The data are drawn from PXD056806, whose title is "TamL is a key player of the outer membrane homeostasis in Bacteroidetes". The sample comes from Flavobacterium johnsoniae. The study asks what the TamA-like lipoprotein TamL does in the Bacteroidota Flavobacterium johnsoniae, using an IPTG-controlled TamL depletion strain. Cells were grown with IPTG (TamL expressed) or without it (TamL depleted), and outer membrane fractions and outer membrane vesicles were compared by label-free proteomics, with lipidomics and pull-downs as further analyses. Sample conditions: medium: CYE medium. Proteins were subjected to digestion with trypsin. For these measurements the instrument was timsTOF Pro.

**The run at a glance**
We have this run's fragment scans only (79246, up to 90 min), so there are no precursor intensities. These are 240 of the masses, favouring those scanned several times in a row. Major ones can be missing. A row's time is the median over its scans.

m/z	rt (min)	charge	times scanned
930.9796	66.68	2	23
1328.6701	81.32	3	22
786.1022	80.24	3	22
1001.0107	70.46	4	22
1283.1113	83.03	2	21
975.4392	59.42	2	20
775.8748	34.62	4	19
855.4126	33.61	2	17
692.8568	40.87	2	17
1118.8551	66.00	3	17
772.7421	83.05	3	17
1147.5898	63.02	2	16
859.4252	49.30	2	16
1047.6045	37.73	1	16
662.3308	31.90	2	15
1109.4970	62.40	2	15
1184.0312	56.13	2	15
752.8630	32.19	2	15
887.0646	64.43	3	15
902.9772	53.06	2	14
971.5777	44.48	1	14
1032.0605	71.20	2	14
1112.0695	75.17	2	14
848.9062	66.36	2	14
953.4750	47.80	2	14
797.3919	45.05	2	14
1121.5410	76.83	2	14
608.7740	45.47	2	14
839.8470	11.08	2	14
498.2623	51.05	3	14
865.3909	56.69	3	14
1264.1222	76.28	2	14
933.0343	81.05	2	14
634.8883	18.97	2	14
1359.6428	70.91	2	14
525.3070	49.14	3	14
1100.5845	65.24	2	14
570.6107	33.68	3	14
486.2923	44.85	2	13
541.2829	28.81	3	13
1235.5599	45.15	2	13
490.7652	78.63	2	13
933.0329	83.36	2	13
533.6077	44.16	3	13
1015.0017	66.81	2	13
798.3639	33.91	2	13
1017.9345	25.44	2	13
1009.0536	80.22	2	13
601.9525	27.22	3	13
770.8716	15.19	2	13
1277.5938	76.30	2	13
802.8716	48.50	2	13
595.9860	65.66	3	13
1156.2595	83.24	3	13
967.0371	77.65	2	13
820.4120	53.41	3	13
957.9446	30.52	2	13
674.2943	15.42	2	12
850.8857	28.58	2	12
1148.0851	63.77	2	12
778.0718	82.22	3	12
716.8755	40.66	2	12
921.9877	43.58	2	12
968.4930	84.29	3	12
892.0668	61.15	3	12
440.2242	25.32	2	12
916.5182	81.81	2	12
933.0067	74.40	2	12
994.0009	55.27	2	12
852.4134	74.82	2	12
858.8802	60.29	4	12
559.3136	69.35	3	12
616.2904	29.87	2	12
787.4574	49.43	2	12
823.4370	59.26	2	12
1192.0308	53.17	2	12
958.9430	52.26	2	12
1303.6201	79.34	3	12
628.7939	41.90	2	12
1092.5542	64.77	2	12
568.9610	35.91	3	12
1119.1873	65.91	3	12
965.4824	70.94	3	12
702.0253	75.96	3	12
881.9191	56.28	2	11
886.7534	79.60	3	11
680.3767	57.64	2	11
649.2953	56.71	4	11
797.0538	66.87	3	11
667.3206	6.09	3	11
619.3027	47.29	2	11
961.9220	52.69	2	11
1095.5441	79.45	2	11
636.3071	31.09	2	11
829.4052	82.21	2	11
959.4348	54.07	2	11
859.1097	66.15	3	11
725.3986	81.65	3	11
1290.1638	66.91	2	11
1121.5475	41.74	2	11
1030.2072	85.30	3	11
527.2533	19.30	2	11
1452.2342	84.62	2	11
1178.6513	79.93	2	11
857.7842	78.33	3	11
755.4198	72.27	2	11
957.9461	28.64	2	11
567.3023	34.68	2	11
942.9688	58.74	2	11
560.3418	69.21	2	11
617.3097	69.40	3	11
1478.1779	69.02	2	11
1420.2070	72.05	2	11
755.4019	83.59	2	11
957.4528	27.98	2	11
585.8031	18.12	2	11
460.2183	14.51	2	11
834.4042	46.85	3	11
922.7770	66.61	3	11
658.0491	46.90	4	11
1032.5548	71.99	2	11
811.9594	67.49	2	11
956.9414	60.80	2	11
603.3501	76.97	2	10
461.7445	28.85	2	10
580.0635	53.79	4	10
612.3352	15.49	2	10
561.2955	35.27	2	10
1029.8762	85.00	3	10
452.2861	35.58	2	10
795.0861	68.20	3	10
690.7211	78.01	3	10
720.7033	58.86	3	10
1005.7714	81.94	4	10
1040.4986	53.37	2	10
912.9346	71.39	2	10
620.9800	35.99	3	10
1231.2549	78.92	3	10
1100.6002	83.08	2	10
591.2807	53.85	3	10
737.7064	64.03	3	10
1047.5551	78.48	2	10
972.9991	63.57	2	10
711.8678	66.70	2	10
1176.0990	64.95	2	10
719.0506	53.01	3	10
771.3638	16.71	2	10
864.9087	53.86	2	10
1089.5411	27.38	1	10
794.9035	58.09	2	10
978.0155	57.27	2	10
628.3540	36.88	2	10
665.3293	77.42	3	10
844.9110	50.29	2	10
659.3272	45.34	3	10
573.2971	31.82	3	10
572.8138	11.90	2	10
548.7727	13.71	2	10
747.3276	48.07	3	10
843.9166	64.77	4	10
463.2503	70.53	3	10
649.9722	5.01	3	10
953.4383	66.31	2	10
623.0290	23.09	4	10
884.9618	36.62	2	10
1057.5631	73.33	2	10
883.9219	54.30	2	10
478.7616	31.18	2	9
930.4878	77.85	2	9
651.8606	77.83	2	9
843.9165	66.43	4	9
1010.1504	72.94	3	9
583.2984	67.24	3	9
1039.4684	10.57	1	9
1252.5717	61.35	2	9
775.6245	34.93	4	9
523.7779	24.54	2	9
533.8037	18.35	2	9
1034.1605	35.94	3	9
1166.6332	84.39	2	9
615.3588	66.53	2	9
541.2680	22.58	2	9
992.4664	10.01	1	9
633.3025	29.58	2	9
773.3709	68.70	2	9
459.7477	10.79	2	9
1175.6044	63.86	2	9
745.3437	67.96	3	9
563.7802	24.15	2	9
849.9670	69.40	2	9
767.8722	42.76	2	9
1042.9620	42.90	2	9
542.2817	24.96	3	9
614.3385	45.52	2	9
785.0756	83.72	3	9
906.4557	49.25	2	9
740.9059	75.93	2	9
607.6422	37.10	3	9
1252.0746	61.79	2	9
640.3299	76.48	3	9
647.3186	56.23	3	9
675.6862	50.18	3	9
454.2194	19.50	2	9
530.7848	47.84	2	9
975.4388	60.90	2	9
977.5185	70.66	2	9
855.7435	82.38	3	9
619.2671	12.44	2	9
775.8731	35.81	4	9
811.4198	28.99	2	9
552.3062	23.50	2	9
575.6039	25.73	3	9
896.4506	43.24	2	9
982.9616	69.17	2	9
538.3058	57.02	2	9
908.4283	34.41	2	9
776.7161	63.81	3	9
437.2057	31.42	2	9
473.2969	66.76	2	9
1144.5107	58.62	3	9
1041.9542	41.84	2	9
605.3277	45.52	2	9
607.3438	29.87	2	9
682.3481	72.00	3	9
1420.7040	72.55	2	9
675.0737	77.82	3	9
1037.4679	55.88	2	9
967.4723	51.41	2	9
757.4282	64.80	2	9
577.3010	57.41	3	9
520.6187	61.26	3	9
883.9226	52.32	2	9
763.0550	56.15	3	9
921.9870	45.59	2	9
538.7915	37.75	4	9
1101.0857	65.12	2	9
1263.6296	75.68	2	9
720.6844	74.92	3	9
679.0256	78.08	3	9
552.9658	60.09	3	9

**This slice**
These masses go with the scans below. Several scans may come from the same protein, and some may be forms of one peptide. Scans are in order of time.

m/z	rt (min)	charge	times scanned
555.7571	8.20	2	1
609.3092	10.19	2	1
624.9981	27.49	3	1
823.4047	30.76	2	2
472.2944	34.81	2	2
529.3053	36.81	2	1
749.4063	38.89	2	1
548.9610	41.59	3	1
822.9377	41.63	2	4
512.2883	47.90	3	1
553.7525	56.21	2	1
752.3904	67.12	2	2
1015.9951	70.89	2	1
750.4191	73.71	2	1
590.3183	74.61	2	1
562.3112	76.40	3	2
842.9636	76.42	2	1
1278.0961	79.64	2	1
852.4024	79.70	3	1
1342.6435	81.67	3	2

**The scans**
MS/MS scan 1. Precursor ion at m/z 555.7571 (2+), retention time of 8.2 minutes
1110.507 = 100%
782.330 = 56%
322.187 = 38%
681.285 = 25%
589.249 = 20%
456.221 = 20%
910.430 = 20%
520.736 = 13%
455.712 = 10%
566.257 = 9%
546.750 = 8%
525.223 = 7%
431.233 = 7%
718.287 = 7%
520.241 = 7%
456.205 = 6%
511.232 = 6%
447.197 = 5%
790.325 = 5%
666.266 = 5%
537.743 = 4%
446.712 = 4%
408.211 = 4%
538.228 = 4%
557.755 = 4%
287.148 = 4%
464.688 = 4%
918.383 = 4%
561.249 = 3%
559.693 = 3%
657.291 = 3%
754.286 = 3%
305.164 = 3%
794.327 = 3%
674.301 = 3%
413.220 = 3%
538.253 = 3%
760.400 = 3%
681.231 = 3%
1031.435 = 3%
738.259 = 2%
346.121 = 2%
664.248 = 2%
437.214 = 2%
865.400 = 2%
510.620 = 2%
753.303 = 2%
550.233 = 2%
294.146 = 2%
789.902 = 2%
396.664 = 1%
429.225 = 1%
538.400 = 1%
Likeliest peptide: AEKTDEDFR
ID confidence: confident, 99%
Annotation: 305.164 [y2-NH3], 322.187 [y2], 437.214 [y3], 446.712 [y7-H2O++], 455.712 [y7++], 511.232 [y8-H2O++], 520.241 [y8++], 546.750 [prec-H2O++], 566.257 [y4], 674.301 [b6], 681.285 [y5], 782.330 [y6], 910.430 [y7], 918.383 [b8-H2O], 1110.507 [prec]

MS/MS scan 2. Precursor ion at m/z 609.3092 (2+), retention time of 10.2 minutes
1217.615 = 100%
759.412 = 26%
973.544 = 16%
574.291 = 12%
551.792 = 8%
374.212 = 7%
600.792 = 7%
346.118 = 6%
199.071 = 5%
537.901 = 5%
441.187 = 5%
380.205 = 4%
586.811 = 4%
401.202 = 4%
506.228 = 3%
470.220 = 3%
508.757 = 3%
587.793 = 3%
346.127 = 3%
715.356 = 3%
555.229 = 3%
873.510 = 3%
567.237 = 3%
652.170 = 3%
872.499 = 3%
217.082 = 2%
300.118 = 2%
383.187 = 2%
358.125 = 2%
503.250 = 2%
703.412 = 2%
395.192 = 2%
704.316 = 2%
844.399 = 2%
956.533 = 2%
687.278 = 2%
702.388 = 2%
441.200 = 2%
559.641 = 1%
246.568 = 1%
Likeliest peptide: DETIGKAEAQR
ID confidence: confident, 99%
Annotation: 217.082 [a2], 346.127 [b3], 374.212 [y3], 380.205 [y7++], 401.202 [int. ETIG], 441.200 [b4-H2O], 503.250 [y4], 551.792 [y10++], 574.291 [y5], 600.792 [prec-NH3++], 702.388 [y6], 715.356 [b7], 759.412 [y7], 844.399 [b8], 872.499 [y8], 956.533 [y9-NH3], 973.544 [y9]

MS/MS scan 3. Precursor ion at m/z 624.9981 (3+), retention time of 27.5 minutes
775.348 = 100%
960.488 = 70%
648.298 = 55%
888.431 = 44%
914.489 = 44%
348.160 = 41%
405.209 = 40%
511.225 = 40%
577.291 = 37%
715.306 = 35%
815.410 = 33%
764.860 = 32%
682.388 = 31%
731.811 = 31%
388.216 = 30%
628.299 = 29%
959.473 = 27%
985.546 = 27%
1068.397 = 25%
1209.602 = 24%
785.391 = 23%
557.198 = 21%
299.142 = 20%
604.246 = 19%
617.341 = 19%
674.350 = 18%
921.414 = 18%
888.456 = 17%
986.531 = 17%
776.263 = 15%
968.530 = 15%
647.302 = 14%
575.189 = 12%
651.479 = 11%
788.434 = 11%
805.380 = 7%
Likeliest peptide: VKTSEANAIAIQGENEAK
ID confidence: possible, 60%
Annotation: 647.302 [y6], 775.348 [y7], 888.431 [y8], 914.489 [b9], 959.473 [y9], 985.546 [b10]

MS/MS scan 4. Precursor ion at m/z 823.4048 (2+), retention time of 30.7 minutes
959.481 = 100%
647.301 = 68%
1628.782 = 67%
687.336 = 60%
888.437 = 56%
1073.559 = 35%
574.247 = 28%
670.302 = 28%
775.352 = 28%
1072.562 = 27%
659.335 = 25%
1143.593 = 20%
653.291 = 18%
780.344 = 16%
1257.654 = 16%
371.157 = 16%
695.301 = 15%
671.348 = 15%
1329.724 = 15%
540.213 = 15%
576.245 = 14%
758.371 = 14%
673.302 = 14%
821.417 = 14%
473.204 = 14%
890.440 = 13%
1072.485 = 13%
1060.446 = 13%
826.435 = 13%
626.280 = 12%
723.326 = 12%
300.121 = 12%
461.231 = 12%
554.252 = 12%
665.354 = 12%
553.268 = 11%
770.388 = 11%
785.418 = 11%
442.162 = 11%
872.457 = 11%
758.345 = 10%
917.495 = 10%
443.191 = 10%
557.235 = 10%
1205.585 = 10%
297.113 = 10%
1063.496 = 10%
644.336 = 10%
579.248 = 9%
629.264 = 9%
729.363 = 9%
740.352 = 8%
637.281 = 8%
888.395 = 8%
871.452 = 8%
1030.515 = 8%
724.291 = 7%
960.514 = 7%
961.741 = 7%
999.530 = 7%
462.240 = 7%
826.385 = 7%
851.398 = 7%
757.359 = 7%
Likeliest peptide: TSEANAIAIQGENEAK
ID confidence: confident, 99%
Annotation: 300.121 [b3-H2O], 371.157 [b4-H2O], 461.231 [y4], 574.247 [b6], 647.301 [y6], 659.335 [a7], 670.302 [b7-NH3], 687.336 [b7], 729.363 [y14++], 740.352 [b8-H2O], 757.359 [y7-H2O], 758.345 [y7-NH3], 758.371 [b8], 775.352 [y7], 871.452 [b9], 888.437 [y8], 959.481 [y9], 999.530 [b10], 1072.562 [y10], 1073.559 [y10 M+1], 1143.593 [y11], 1257.654 [y12]

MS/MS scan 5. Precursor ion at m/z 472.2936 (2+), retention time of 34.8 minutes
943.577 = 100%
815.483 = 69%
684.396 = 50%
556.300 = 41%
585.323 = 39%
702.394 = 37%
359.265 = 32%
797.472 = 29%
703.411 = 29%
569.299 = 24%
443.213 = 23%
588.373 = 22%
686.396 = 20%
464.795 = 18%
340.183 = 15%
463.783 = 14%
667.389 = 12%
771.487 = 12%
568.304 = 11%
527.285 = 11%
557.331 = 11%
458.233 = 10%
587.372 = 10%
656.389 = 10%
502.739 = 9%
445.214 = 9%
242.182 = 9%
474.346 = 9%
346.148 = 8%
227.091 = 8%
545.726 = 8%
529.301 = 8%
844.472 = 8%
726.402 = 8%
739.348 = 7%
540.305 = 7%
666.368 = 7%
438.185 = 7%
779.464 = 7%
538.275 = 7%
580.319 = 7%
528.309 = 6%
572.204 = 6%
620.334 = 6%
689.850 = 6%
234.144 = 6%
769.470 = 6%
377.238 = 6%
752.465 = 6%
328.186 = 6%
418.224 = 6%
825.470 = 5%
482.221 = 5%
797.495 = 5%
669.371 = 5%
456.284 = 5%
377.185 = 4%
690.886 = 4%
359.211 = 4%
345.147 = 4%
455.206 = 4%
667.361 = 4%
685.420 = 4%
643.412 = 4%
Likeliest peptide: KLDDIVIK
ID confidence: confident, 99%
Annotation: 242.182 [b2], 328.186 [int. DIV], 340.183 [b3-NH3], 359.265 [y3], 443.213 [int. DDIV], 455.206 [b4-NH3], 463.783 [prec-NH3++], 568.304 [b5-NH3], 585.323 [b5], 587.372 [y5], 656.389 [a6], 666.368 [b6-H2O], 667.361 [b6-NH3], 684.396 [b6], 702.394 [y6], 779.464 [b7-H2O], 797.472 [b7], 815.483 [y7], 943.577 [prec]

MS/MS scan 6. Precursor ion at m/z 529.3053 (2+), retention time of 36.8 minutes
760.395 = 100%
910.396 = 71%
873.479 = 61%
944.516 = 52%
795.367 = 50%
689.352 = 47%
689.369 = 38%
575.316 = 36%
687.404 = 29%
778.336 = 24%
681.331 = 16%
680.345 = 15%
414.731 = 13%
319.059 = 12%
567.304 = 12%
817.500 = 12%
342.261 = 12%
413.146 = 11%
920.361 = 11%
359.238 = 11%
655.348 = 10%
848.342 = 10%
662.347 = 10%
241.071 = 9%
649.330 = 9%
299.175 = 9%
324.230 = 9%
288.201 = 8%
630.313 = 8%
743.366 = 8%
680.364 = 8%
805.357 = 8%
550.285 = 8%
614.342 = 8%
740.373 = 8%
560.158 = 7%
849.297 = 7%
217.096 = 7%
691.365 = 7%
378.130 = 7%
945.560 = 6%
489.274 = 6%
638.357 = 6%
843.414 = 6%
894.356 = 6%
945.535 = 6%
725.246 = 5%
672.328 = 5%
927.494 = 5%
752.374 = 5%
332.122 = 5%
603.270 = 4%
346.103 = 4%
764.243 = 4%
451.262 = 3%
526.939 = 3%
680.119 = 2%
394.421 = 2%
Likeliest peptide: IAIANSEALR
ID confidence: confident, 99%
Annotation: 288.201 [y2], 359.238 [y3], 575.316 [y5], 672.328 [y6-NH3], 689.352 [y6], 743.366 [y7-NH3], 760.395 [y7], 873.479 [y8], 927.494 [y9-NH3], 944.516 [y9]

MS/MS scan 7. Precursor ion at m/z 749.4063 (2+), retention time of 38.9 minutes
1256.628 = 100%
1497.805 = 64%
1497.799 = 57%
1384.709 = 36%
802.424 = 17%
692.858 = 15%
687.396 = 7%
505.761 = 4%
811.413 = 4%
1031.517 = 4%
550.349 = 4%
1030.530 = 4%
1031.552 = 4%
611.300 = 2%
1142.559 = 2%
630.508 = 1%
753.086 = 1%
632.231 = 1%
Likeliest peptide: IKPEEVDHYIVR
ID confidence: probable, 90%
Annotation: 687.396 [y5], 692.858 [y11++], 802.424 [y6], 811.413 [b7], 1030.530 [y8], 1142.559 [y9-NH3], 1256.628 [y10], 1384.709 [y11], 1497.805 [prec]

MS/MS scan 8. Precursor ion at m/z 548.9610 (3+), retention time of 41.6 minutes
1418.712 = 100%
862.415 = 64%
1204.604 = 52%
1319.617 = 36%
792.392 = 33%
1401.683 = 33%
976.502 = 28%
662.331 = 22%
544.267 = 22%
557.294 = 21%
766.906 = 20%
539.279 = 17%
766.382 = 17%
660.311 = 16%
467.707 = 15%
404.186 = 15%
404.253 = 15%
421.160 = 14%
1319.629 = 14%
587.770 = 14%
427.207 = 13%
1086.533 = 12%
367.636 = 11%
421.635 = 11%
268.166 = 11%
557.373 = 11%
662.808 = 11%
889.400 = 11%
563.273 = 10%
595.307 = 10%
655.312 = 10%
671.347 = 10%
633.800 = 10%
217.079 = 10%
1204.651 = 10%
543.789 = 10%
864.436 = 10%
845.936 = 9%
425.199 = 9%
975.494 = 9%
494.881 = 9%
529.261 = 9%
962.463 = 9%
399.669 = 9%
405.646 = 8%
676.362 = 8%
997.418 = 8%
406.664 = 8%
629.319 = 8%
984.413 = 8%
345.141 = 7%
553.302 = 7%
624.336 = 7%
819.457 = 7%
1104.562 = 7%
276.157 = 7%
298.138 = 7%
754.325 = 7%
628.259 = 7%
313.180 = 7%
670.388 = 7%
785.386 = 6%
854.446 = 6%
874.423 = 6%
Likeliest peptide: ILVDTQLAEEEKEK
ID confidence: confident, 99%
Annotation: 276.157 [y2], 345.141 [int. DTQ], 404.253 [y3], 660.311 [y11++], 662.331 [y5], 670.388 [b6], 676.362 [b12-H2O++], 766.382 [y13++], 862.415 [y7], 975.494 [y8], 1086.533 [y9-NH3], 1204.604 [y10], 1319.629 [y11], 1401.683 [y12-NH3], 1418.712 [y12]

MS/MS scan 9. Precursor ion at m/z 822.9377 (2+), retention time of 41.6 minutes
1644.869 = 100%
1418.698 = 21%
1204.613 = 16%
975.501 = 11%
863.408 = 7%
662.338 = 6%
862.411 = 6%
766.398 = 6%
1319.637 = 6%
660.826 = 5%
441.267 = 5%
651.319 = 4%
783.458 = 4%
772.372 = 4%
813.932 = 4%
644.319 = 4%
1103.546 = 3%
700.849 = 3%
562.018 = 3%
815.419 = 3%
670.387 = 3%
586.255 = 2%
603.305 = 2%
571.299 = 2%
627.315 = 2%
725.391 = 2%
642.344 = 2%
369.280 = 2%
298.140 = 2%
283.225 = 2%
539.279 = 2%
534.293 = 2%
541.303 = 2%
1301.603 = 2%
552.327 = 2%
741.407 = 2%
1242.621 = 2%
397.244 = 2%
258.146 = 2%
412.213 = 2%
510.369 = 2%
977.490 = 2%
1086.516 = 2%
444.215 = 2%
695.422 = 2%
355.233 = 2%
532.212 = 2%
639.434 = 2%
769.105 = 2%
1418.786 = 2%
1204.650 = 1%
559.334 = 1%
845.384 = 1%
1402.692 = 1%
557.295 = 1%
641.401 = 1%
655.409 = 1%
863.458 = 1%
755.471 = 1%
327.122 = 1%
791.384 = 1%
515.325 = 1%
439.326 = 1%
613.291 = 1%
The same neutral mass as scan 8, in a different charge state and at about the same time. Recurring here: scan 8's b6, y5, y7, y8, y10, y11, y12 and y13++.
Likeliest peptide: ILVDTQLAEEEKEK
ID confidence: confident, 99%
Annotation: 258.146 [y2-H2O], 441.267 [b4], 644.319 [y5-H2O], 651.319 [y11-H2O++], 662.338 [y5], 670.387 [b6], 700.849 [y12-H2O++], 755.471 [a7], 766.398 [y13++], 783.458 [b7], 791.384 [y6], 813.932 [prec-H2O++], 845.384 [y7-NH3], 862.411 [y7], 975.501 [y8], 1086.516 [y9-NH3], 1103.546 [y9], 1204.613 [y10], 1301.603 [y11-H2O], 1319.637 [y11], 1418.698 [y12], 1644.869 [prec]

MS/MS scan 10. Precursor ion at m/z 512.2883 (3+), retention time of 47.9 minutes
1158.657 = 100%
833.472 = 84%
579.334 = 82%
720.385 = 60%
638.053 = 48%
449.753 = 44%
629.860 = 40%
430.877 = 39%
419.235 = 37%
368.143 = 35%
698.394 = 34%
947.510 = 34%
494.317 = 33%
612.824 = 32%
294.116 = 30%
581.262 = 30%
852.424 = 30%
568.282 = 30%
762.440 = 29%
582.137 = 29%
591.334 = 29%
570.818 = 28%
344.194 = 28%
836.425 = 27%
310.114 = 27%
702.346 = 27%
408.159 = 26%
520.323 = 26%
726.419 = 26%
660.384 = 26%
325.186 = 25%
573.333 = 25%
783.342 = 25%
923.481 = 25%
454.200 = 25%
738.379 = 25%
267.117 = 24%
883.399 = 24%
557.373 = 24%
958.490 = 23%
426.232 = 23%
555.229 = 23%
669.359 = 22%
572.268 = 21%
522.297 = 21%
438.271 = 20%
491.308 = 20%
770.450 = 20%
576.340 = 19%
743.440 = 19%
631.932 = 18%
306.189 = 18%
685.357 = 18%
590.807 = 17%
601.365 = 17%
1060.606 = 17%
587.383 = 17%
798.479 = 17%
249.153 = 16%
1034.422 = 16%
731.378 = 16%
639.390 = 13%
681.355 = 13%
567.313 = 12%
Likeliest peptide: YLTPLNIETNKTK
ID confidence: confident, 99%
Annotation: 325.186 [int. PLN], 344.194 [int. TNK], 426.232 [int. TPLN], 438.271 [int. PLNI], 522.297 [y9-NH3++], 567.313 [int. PLNIE], 570.818 [y10-NH3++], 573.333 [y5-H2O], 579.334 [y10++], 591.334 [y5], 629.860 [y11++], 685.357 [b6-NH3], 720.385 [y6], 833.472 [y7], 947.510 [y8], 1060.606 [y9]

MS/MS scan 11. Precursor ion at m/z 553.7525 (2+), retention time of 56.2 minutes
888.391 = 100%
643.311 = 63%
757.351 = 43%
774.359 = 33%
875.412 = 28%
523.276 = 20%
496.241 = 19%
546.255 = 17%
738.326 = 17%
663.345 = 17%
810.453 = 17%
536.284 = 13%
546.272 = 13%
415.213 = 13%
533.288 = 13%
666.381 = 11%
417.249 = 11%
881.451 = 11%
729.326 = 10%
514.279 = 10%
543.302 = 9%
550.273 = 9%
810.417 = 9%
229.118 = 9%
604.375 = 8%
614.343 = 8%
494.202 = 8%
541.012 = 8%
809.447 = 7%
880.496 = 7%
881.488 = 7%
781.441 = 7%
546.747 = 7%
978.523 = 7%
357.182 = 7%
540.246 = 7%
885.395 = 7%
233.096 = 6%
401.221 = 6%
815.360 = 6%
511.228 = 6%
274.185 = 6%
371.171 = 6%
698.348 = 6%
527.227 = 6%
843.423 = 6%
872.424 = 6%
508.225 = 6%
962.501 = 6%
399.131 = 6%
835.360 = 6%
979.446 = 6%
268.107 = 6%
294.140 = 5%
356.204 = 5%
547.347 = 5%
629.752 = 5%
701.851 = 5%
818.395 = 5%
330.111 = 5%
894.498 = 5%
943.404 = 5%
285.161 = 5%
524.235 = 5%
Likeliest peptide: AFMNFYEGK
ID confidence: confident, 99%
Annotation: 496.241 [y4], 643.311 [y5], 757.351 [y6], 888.391 [y7]

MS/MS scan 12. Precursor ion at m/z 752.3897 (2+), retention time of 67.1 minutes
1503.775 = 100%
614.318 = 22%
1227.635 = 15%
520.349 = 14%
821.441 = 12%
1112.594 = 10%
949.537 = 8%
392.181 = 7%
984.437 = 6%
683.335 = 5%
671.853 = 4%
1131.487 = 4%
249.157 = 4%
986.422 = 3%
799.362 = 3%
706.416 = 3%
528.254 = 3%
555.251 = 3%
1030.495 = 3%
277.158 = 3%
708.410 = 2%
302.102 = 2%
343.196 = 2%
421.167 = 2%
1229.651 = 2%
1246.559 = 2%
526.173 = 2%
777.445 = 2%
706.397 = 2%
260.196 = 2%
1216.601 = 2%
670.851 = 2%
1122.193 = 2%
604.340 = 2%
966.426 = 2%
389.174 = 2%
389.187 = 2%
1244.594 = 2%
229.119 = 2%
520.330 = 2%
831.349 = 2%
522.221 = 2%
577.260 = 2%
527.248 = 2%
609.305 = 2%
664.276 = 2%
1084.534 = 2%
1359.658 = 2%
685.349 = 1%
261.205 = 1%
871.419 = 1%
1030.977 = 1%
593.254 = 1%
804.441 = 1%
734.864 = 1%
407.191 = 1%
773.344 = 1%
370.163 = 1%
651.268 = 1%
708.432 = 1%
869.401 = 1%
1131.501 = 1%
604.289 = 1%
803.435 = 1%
Likeliest peptide: YIDYKDADFLLK
ID confidence: confident, 99%
Annotation: 229.119 [int. ID], 249.157 [a2], 260.196 [y2], 277.158 [b2], 392.181 [b3], 407.191 [int. DYK], 520.349 [y4], 522.221 [int. DYKD], 527.248 [a4], 555.251 [b4], 614.318 [y10++], 670.851 [y11++], 683.335 [b5], 706.416 [y6], 803.435 [y7-H2O], 821.441 [y7], 869.401 [b7], 949.537 [y8], 966.426 [b8-H2O], 984.437 [b8], 1112.594 [y9], 1131.501 [b9], 1227.635 [y10], 1244.594 [b10], 1503.775 [prec]

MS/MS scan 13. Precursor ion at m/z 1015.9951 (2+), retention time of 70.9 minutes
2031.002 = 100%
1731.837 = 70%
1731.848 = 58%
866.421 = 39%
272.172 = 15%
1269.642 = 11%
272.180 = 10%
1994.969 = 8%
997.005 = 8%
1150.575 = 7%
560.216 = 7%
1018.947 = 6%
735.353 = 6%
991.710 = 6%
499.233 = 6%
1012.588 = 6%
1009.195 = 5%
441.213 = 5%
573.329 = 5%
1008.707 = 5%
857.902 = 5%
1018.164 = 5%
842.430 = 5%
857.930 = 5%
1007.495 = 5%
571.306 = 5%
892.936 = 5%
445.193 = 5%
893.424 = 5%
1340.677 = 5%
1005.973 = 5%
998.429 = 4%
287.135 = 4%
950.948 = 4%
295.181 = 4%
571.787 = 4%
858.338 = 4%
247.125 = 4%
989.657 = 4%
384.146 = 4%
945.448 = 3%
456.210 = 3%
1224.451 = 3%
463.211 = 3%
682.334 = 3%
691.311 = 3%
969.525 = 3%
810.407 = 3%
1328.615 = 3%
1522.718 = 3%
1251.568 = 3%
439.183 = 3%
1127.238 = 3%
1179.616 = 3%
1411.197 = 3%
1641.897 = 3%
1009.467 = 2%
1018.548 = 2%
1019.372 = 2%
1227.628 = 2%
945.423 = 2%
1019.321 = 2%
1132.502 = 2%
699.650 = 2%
Likeliest peptide: WIPNTQTKEELLDDTDI
ID confidence: probable, 90%
Annotation: 247.125 [y2], 272.172 [a2], 441.213 [int. PNTQ], 445.193 [y4-H2O], 463.211 [y4], 560.216 [y5-H2O], 691.311 [y6], 842.430 [b14++], 857.902 [y15-NH3++], 866.421 [y15++], 892.936 [b15++], 969.525 [b8], 1007.495 [prec-NH3++], 1340.677 [b11], 1731.837 [y15], 2031.002 [prec]

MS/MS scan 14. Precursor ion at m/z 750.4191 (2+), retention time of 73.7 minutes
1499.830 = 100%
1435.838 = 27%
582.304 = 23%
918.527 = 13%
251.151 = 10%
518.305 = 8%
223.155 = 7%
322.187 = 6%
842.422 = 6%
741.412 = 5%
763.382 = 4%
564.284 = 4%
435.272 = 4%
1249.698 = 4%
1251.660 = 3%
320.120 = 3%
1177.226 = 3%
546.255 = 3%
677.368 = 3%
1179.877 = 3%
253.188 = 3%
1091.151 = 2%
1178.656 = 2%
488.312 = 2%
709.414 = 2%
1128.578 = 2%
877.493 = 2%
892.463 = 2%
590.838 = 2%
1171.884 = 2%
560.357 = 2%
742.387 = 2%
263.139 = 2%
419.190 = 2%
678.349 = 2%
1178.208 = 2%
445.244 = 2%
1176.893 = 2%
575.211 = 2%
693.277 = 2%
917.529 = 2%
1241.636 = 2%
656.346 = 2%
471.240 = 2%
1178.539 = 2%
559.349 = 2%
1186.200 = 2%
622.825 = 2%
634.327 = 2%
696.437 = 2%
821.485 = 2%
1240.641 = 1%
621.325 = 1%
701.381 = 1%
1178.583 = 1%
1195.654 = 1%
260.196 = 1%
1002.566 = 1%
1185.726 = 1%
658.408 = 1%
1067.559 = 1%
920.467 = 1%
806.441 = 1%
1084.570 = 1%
Likeliest peptide: HLALM[+15.9949]PYVADLLK
ID confidence: confident, 99%
Annotation: 223.155 [a2], 251.151 [b2], 260.196 [y2], 322.187 [b3], 435.272 [b4], 471.240 [b8++], 488.312 [y4], 518.305 [b5-CH4SO], 546.255 [int. PYVAD], 559.349 [y5], 564.284 [b10++], 582.304 [b5], 658.408 [y6], 677.368 [b12++], 741.412 [prec-H2O++], 821.485 [y7], 842.422 [b7], 877.493 [b8-CH4SO], 918.527 [y8], 1178.656 [y10], 1240.641 [b11], 1241.636 [b11 M+1], 1249.698 [y11], 1499.830 [prec]

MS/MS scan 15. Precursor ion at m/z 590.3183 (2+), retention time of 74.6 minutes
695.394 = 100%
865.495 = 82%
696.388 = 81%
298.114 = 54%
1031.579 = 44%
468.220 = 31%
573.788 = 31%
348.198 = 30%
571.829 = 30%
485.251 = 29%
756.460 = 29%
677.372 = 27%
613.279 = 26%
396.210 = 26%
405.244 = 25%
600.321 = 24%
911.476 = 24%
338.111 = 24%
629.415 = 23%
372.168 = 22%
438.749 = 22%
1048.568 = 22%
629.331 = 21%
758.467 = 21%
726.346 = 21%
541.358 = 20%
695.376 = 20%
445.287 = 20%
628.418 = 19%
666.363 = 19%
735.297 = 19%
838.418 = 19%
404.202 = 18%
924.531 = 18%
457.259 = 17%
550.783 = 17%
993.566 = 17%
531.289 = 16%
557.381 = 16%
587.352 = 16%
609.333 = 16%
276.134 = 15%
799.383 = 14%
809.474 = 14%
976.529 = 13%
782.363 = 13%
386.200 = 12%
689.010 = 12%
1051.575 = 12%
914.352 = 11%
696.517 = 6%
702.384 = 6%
Likeliest peptide: WQGIPFYLR
ID confidence: confident, 98%
Annotation: 348.198 [y5++], 372.168 [b3], 457.259 [a4], 468.220 [b4-NH3], 485.251 [b4], 695.394 [y5], 865.495 [y7], 976.529 [y8-NH3]

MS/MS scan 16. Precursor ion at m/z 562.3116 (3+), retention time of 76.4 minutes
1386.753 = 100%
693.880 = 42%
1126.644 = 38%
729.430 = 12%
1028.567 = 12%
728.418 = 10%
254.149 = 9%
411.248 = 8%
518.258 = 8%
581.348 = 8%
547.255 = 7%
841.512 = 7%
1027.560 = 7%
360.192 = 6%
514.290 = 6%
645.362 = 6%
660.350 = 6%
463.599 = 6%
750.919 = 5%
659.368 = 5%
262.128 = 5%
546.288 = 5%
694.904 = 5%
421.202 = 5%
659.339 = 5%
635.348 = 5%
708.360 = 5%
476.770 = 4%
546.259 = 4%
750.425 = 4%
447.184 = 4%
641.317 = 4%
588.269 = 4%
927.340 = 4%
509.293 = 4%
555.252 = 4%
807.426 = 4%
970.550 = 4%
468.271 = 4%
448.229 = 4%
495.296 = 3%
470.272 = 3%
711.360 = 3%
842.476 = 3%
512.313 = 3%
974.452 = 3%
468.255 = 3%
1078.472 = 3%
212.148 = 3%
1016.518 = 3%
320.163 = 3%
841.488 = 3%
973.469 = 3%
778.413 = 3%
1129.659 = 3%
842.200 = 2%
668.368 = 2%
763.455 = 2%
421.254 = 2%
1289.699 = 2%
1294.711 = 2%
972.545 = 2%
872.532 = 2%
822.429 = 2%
Likeliest peptide: ANIPYVGELFLGHVR
ID confidence: confident, 99%
Annotation: 320.163 [int. YVG], 360.192 [int. PYV], 411.248 [y3], 421.254 [y7++], 468.271 [y4], 476.770 [y8-H2O++], 514.290 [y9++], 546.259 [int. PYVGE], 581.348 [y5], 641.317 [b6-NH3], 645.362 [y11++], 659.339 [int. PYVGEL], 693.880 [y12++], 728.418 [y6], 750.425 [y13++], 841.512 [y7], 970.550 [y8], 1027.560 [y9], 1126.644 [y10], 1289.699 [y11], 1386.753 [y12]

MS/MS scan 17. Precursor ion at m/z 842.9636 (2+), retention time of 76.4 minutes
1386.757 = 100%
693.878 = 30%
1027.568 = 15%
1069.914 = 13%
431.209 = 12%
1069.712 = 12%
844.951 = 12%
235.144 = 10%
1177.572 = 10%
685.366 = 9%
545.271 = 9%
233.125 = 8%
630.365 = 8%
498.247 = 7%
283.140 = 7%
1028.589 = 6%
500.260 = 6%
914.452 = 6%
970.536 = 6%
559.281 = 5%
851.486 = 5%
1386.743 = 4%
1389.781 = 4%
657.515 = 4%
Same neutral mass as scan 16, at another charge and at about the same time. The peaks in common include that scan's y8, y9, y12 and y12++.
Likeliest peptide: ANIPYVGELFLGHVR
ID confidence: probable, 90%
Annotation: 559.281 [b5], 685.366 [y12-NH3++], 693.878 [y12++], 970.536 [y8], 1027.568 [y9], 1386.757 [y12]

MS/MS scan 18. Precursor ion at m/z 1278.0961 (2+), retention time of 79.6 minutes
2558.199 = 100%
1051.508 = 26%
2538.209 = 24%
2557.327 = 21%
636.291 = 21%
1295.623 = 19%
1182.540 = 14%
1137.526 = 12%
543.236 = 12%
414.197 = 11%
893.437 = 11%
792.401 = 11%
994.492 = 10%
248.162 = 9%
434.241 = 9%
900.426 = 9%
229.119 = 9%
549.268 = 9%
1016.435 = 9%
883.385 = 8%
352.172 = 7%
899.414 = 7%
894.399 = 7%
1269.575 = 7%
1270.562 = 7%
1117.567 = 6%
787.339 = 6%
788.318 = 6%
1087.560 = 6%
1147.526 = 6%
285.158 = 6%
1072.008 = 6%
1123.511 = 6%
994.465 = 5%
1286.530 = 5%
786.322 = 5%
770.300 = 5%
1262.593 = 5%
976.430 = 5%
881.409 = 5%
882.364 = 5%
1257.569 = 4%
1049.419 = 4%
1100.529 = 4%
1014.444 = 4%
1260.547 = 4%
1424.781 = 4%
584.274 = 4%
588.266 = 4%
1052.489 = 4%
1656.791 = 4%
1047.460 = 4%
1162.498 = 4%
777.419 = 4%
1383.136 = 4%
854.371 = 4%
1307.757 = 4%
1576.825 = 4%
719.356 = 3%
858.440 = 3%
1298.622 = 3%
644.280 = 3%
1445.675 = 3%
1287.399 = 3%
Likeliest peptide: NAVEEDQIDFVIMGTTGVSDWTK
ID confidence: confident, 99%
Annotation: 248.162 [y2], 285.158 [b3], 414.197 [b4], 434.241 [y3], 543.236 [b5], 549.268 [y4], 636.291 [y5], 786.322 [b7], 792.401 [y7], 881.409 [b8-H2O], 893.437 [y8], 899.414 [b8], 994.492 [y9], 1014.444 [b9], 1051.508 [y10], 1182.540 [y11], 1269.575 [prec-NH3++], 1295.623 [y12], 1656.791 [y15]

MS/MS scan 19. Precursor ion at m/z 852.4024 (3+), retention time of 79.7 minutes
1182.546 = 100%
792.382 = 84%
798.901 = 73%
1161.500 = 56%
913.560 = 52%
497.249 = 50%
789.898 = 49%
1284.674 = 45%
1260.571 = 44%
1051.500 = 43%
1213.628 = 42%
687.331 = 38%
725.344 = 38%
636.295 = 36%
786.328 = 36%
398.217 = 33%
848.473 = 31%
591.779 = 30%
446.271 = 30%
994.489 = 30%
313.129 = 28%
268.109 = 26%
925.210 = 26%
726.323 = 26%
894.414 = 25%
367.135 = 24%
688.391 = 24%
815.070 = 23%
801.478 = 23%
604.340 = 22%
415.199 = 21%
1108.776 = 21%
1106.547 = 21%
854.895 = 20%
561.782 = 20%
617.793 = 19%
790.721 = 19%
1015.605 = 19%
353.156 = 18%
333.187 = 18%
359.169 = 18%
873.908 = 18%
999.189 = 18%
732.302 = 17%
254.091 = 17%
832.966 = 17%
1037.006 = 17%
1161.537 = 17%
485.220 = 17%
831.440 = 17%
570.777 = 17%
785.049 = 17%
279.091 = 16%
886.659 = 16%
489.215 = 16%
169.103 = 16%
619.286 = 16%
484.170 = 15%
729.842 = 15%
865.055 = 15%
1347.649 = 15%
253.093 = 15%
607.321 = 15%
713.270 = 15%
The same neutral mass as scan 18, at another charge and at about the same time. Shared peaks include that scan's b7, y5, y9, y10 and y11.
Likeliest peptide: NAVEEDQIDFVIMGTTGVSDWTK
ID confidence: probable, 90%
Annotation: 591.779 [y11++], 636.295 [y5], 786.328 [b7], 792.382 [y7], 994.489 [y9], 1051.500 [y10], 1161.500 [b10], 1182.546 [y11], 1260.571 [b11]

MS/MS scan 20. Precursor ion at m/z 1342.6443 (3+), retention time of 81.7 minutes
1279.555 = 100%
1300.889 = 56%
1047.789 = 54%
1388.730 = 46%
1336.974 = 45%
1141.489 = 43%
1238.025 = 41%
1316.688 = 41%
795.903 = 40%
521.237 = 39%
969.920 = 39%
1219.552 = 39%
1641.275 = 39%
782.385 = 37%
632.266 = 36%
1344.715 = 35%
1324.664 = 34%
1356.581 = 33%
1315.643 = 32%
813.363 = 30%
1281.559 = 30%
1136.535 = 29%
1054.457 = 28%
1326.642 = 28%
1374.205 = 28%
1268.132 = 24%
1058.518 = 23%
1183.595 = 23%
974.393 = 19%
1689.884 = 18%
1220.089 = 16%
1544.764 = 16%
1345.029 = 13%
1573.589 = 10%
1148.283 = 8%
Likeliest peptide: LSTDGGLTFPITLASNTPNDGSEFVIVPESIESSTNC[+57.0215]R
ID confidence: possible, 60%
Annotation: 795.903 [y14++], 1219.552 [y22++], 1279.555 [y11], 1316.688 [b13], 1336.974 [prec-NH3+++], 1641.275 [y30++], 1689.884 [b17]

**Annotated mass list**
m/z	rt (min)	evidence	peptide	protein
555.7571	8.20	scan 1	AEKTDEDFR	zwf
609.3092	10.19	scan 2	DETIGKAEAQR	Flotillin (A0A1M5R9L7)
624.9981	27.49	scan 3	VKTSEANAIAIQGENEAK (uncertain)	Flotillin (A0A1M5R9L7), if the peptide is right
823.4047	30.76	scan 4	TSEANAIAIQGENEAK	Flotillin (A0A1M5R9L7)
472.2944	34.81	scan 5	KLDDIVIK	UspA domain protein (A5FGE1)
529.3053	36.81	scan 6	IAIANSEALR	Flotillin (A0A1M5R9L7)
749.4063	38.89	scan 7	IKPEEVDHYIVR	zwf
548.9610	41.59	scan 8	ILVDTQLAEEEKEK	C4-type zinc ribbon domain-containing protein (A0A1M7DL79)
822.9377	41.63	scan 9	ILVDTQLAEEEKEK	C4-type zinc ribbon domain-containing protein (A0A1M7DL79)
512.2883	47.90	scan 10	YLTPLNIETNKTK	rpsR
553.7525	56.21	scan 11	AFMNFYEGK	Amidophosphoribosyltransferase (A0A1M6Q1S5)
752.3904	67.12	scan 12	YIDYKDADFLLK	rpsR
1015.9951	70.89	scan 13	WIPNTQTKEELLDDTDI	zwf
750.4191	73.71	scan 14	HLALM[+15.9949]PYVADLLK	rpsR
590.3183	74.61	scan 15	WQGIPFYLR	zwf
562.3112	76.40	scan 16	ANIPYVGELFLGHVR	Amidophosphoribosyltransferase (A0A1M6Q1S5)
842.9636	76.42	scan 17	ANIPYVGELFLGHVR	Amidophosphoribosyltransferase (A0A1M6Q1S5)
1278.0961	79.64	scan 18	NAVEEDQIDFVIMGTTGVSDWTK	UspA domain protein (A5FGE1)
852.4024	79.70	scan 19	NAVEEDQIDFVIMGTTGVSDWTK	UspA domain protein (A5FGE1)
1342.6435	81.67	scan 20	LSTDGGLTFPITLASNTPNDGSEFVIVPESIESSTNC[+57.0215]R (uncertain)	Proprotein convertase, P (A5FLU4), if the peptide is right

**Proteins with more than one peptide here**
- Scans 1, 7, 13 and 15: 4 peptides of Glucose-6-phosphate 1-dehydrogenase (zwf, A5FAH4). These scans cover residues 51-59, 283-294, 337-345 and 493-509 of its 509 residues.
- Scans 2, 4 and 6: 3 peptides of Flotillin (SAMN05444388_10855, A0A1M5R9L7). These scans cover residues 253-263 and 269-294 of its 504 residues. Scan 3 may belong here too.
- Scans 5, 18 and 19: 2 peptides of UspA domain protein (Fjoh_2708, A5FGE1). These scans cover residues 82-89 and 103-125 of its 277 residues.
- Scans 10, 12 and 14: 3 peptides of Small ribosomal subunit protein bS18 (rpsR, A5FE76). These scans cover residues 18-30, 42-53 and 86-98 of its 98 residues.
- Scans 11, 16 and 17: 2 peptides of Amidophosphoribosyltransferase (SAMN05444388_101811, A0A1M6Q1S5). These scans cover residues 109-123 and 619-627 of its 632 residues.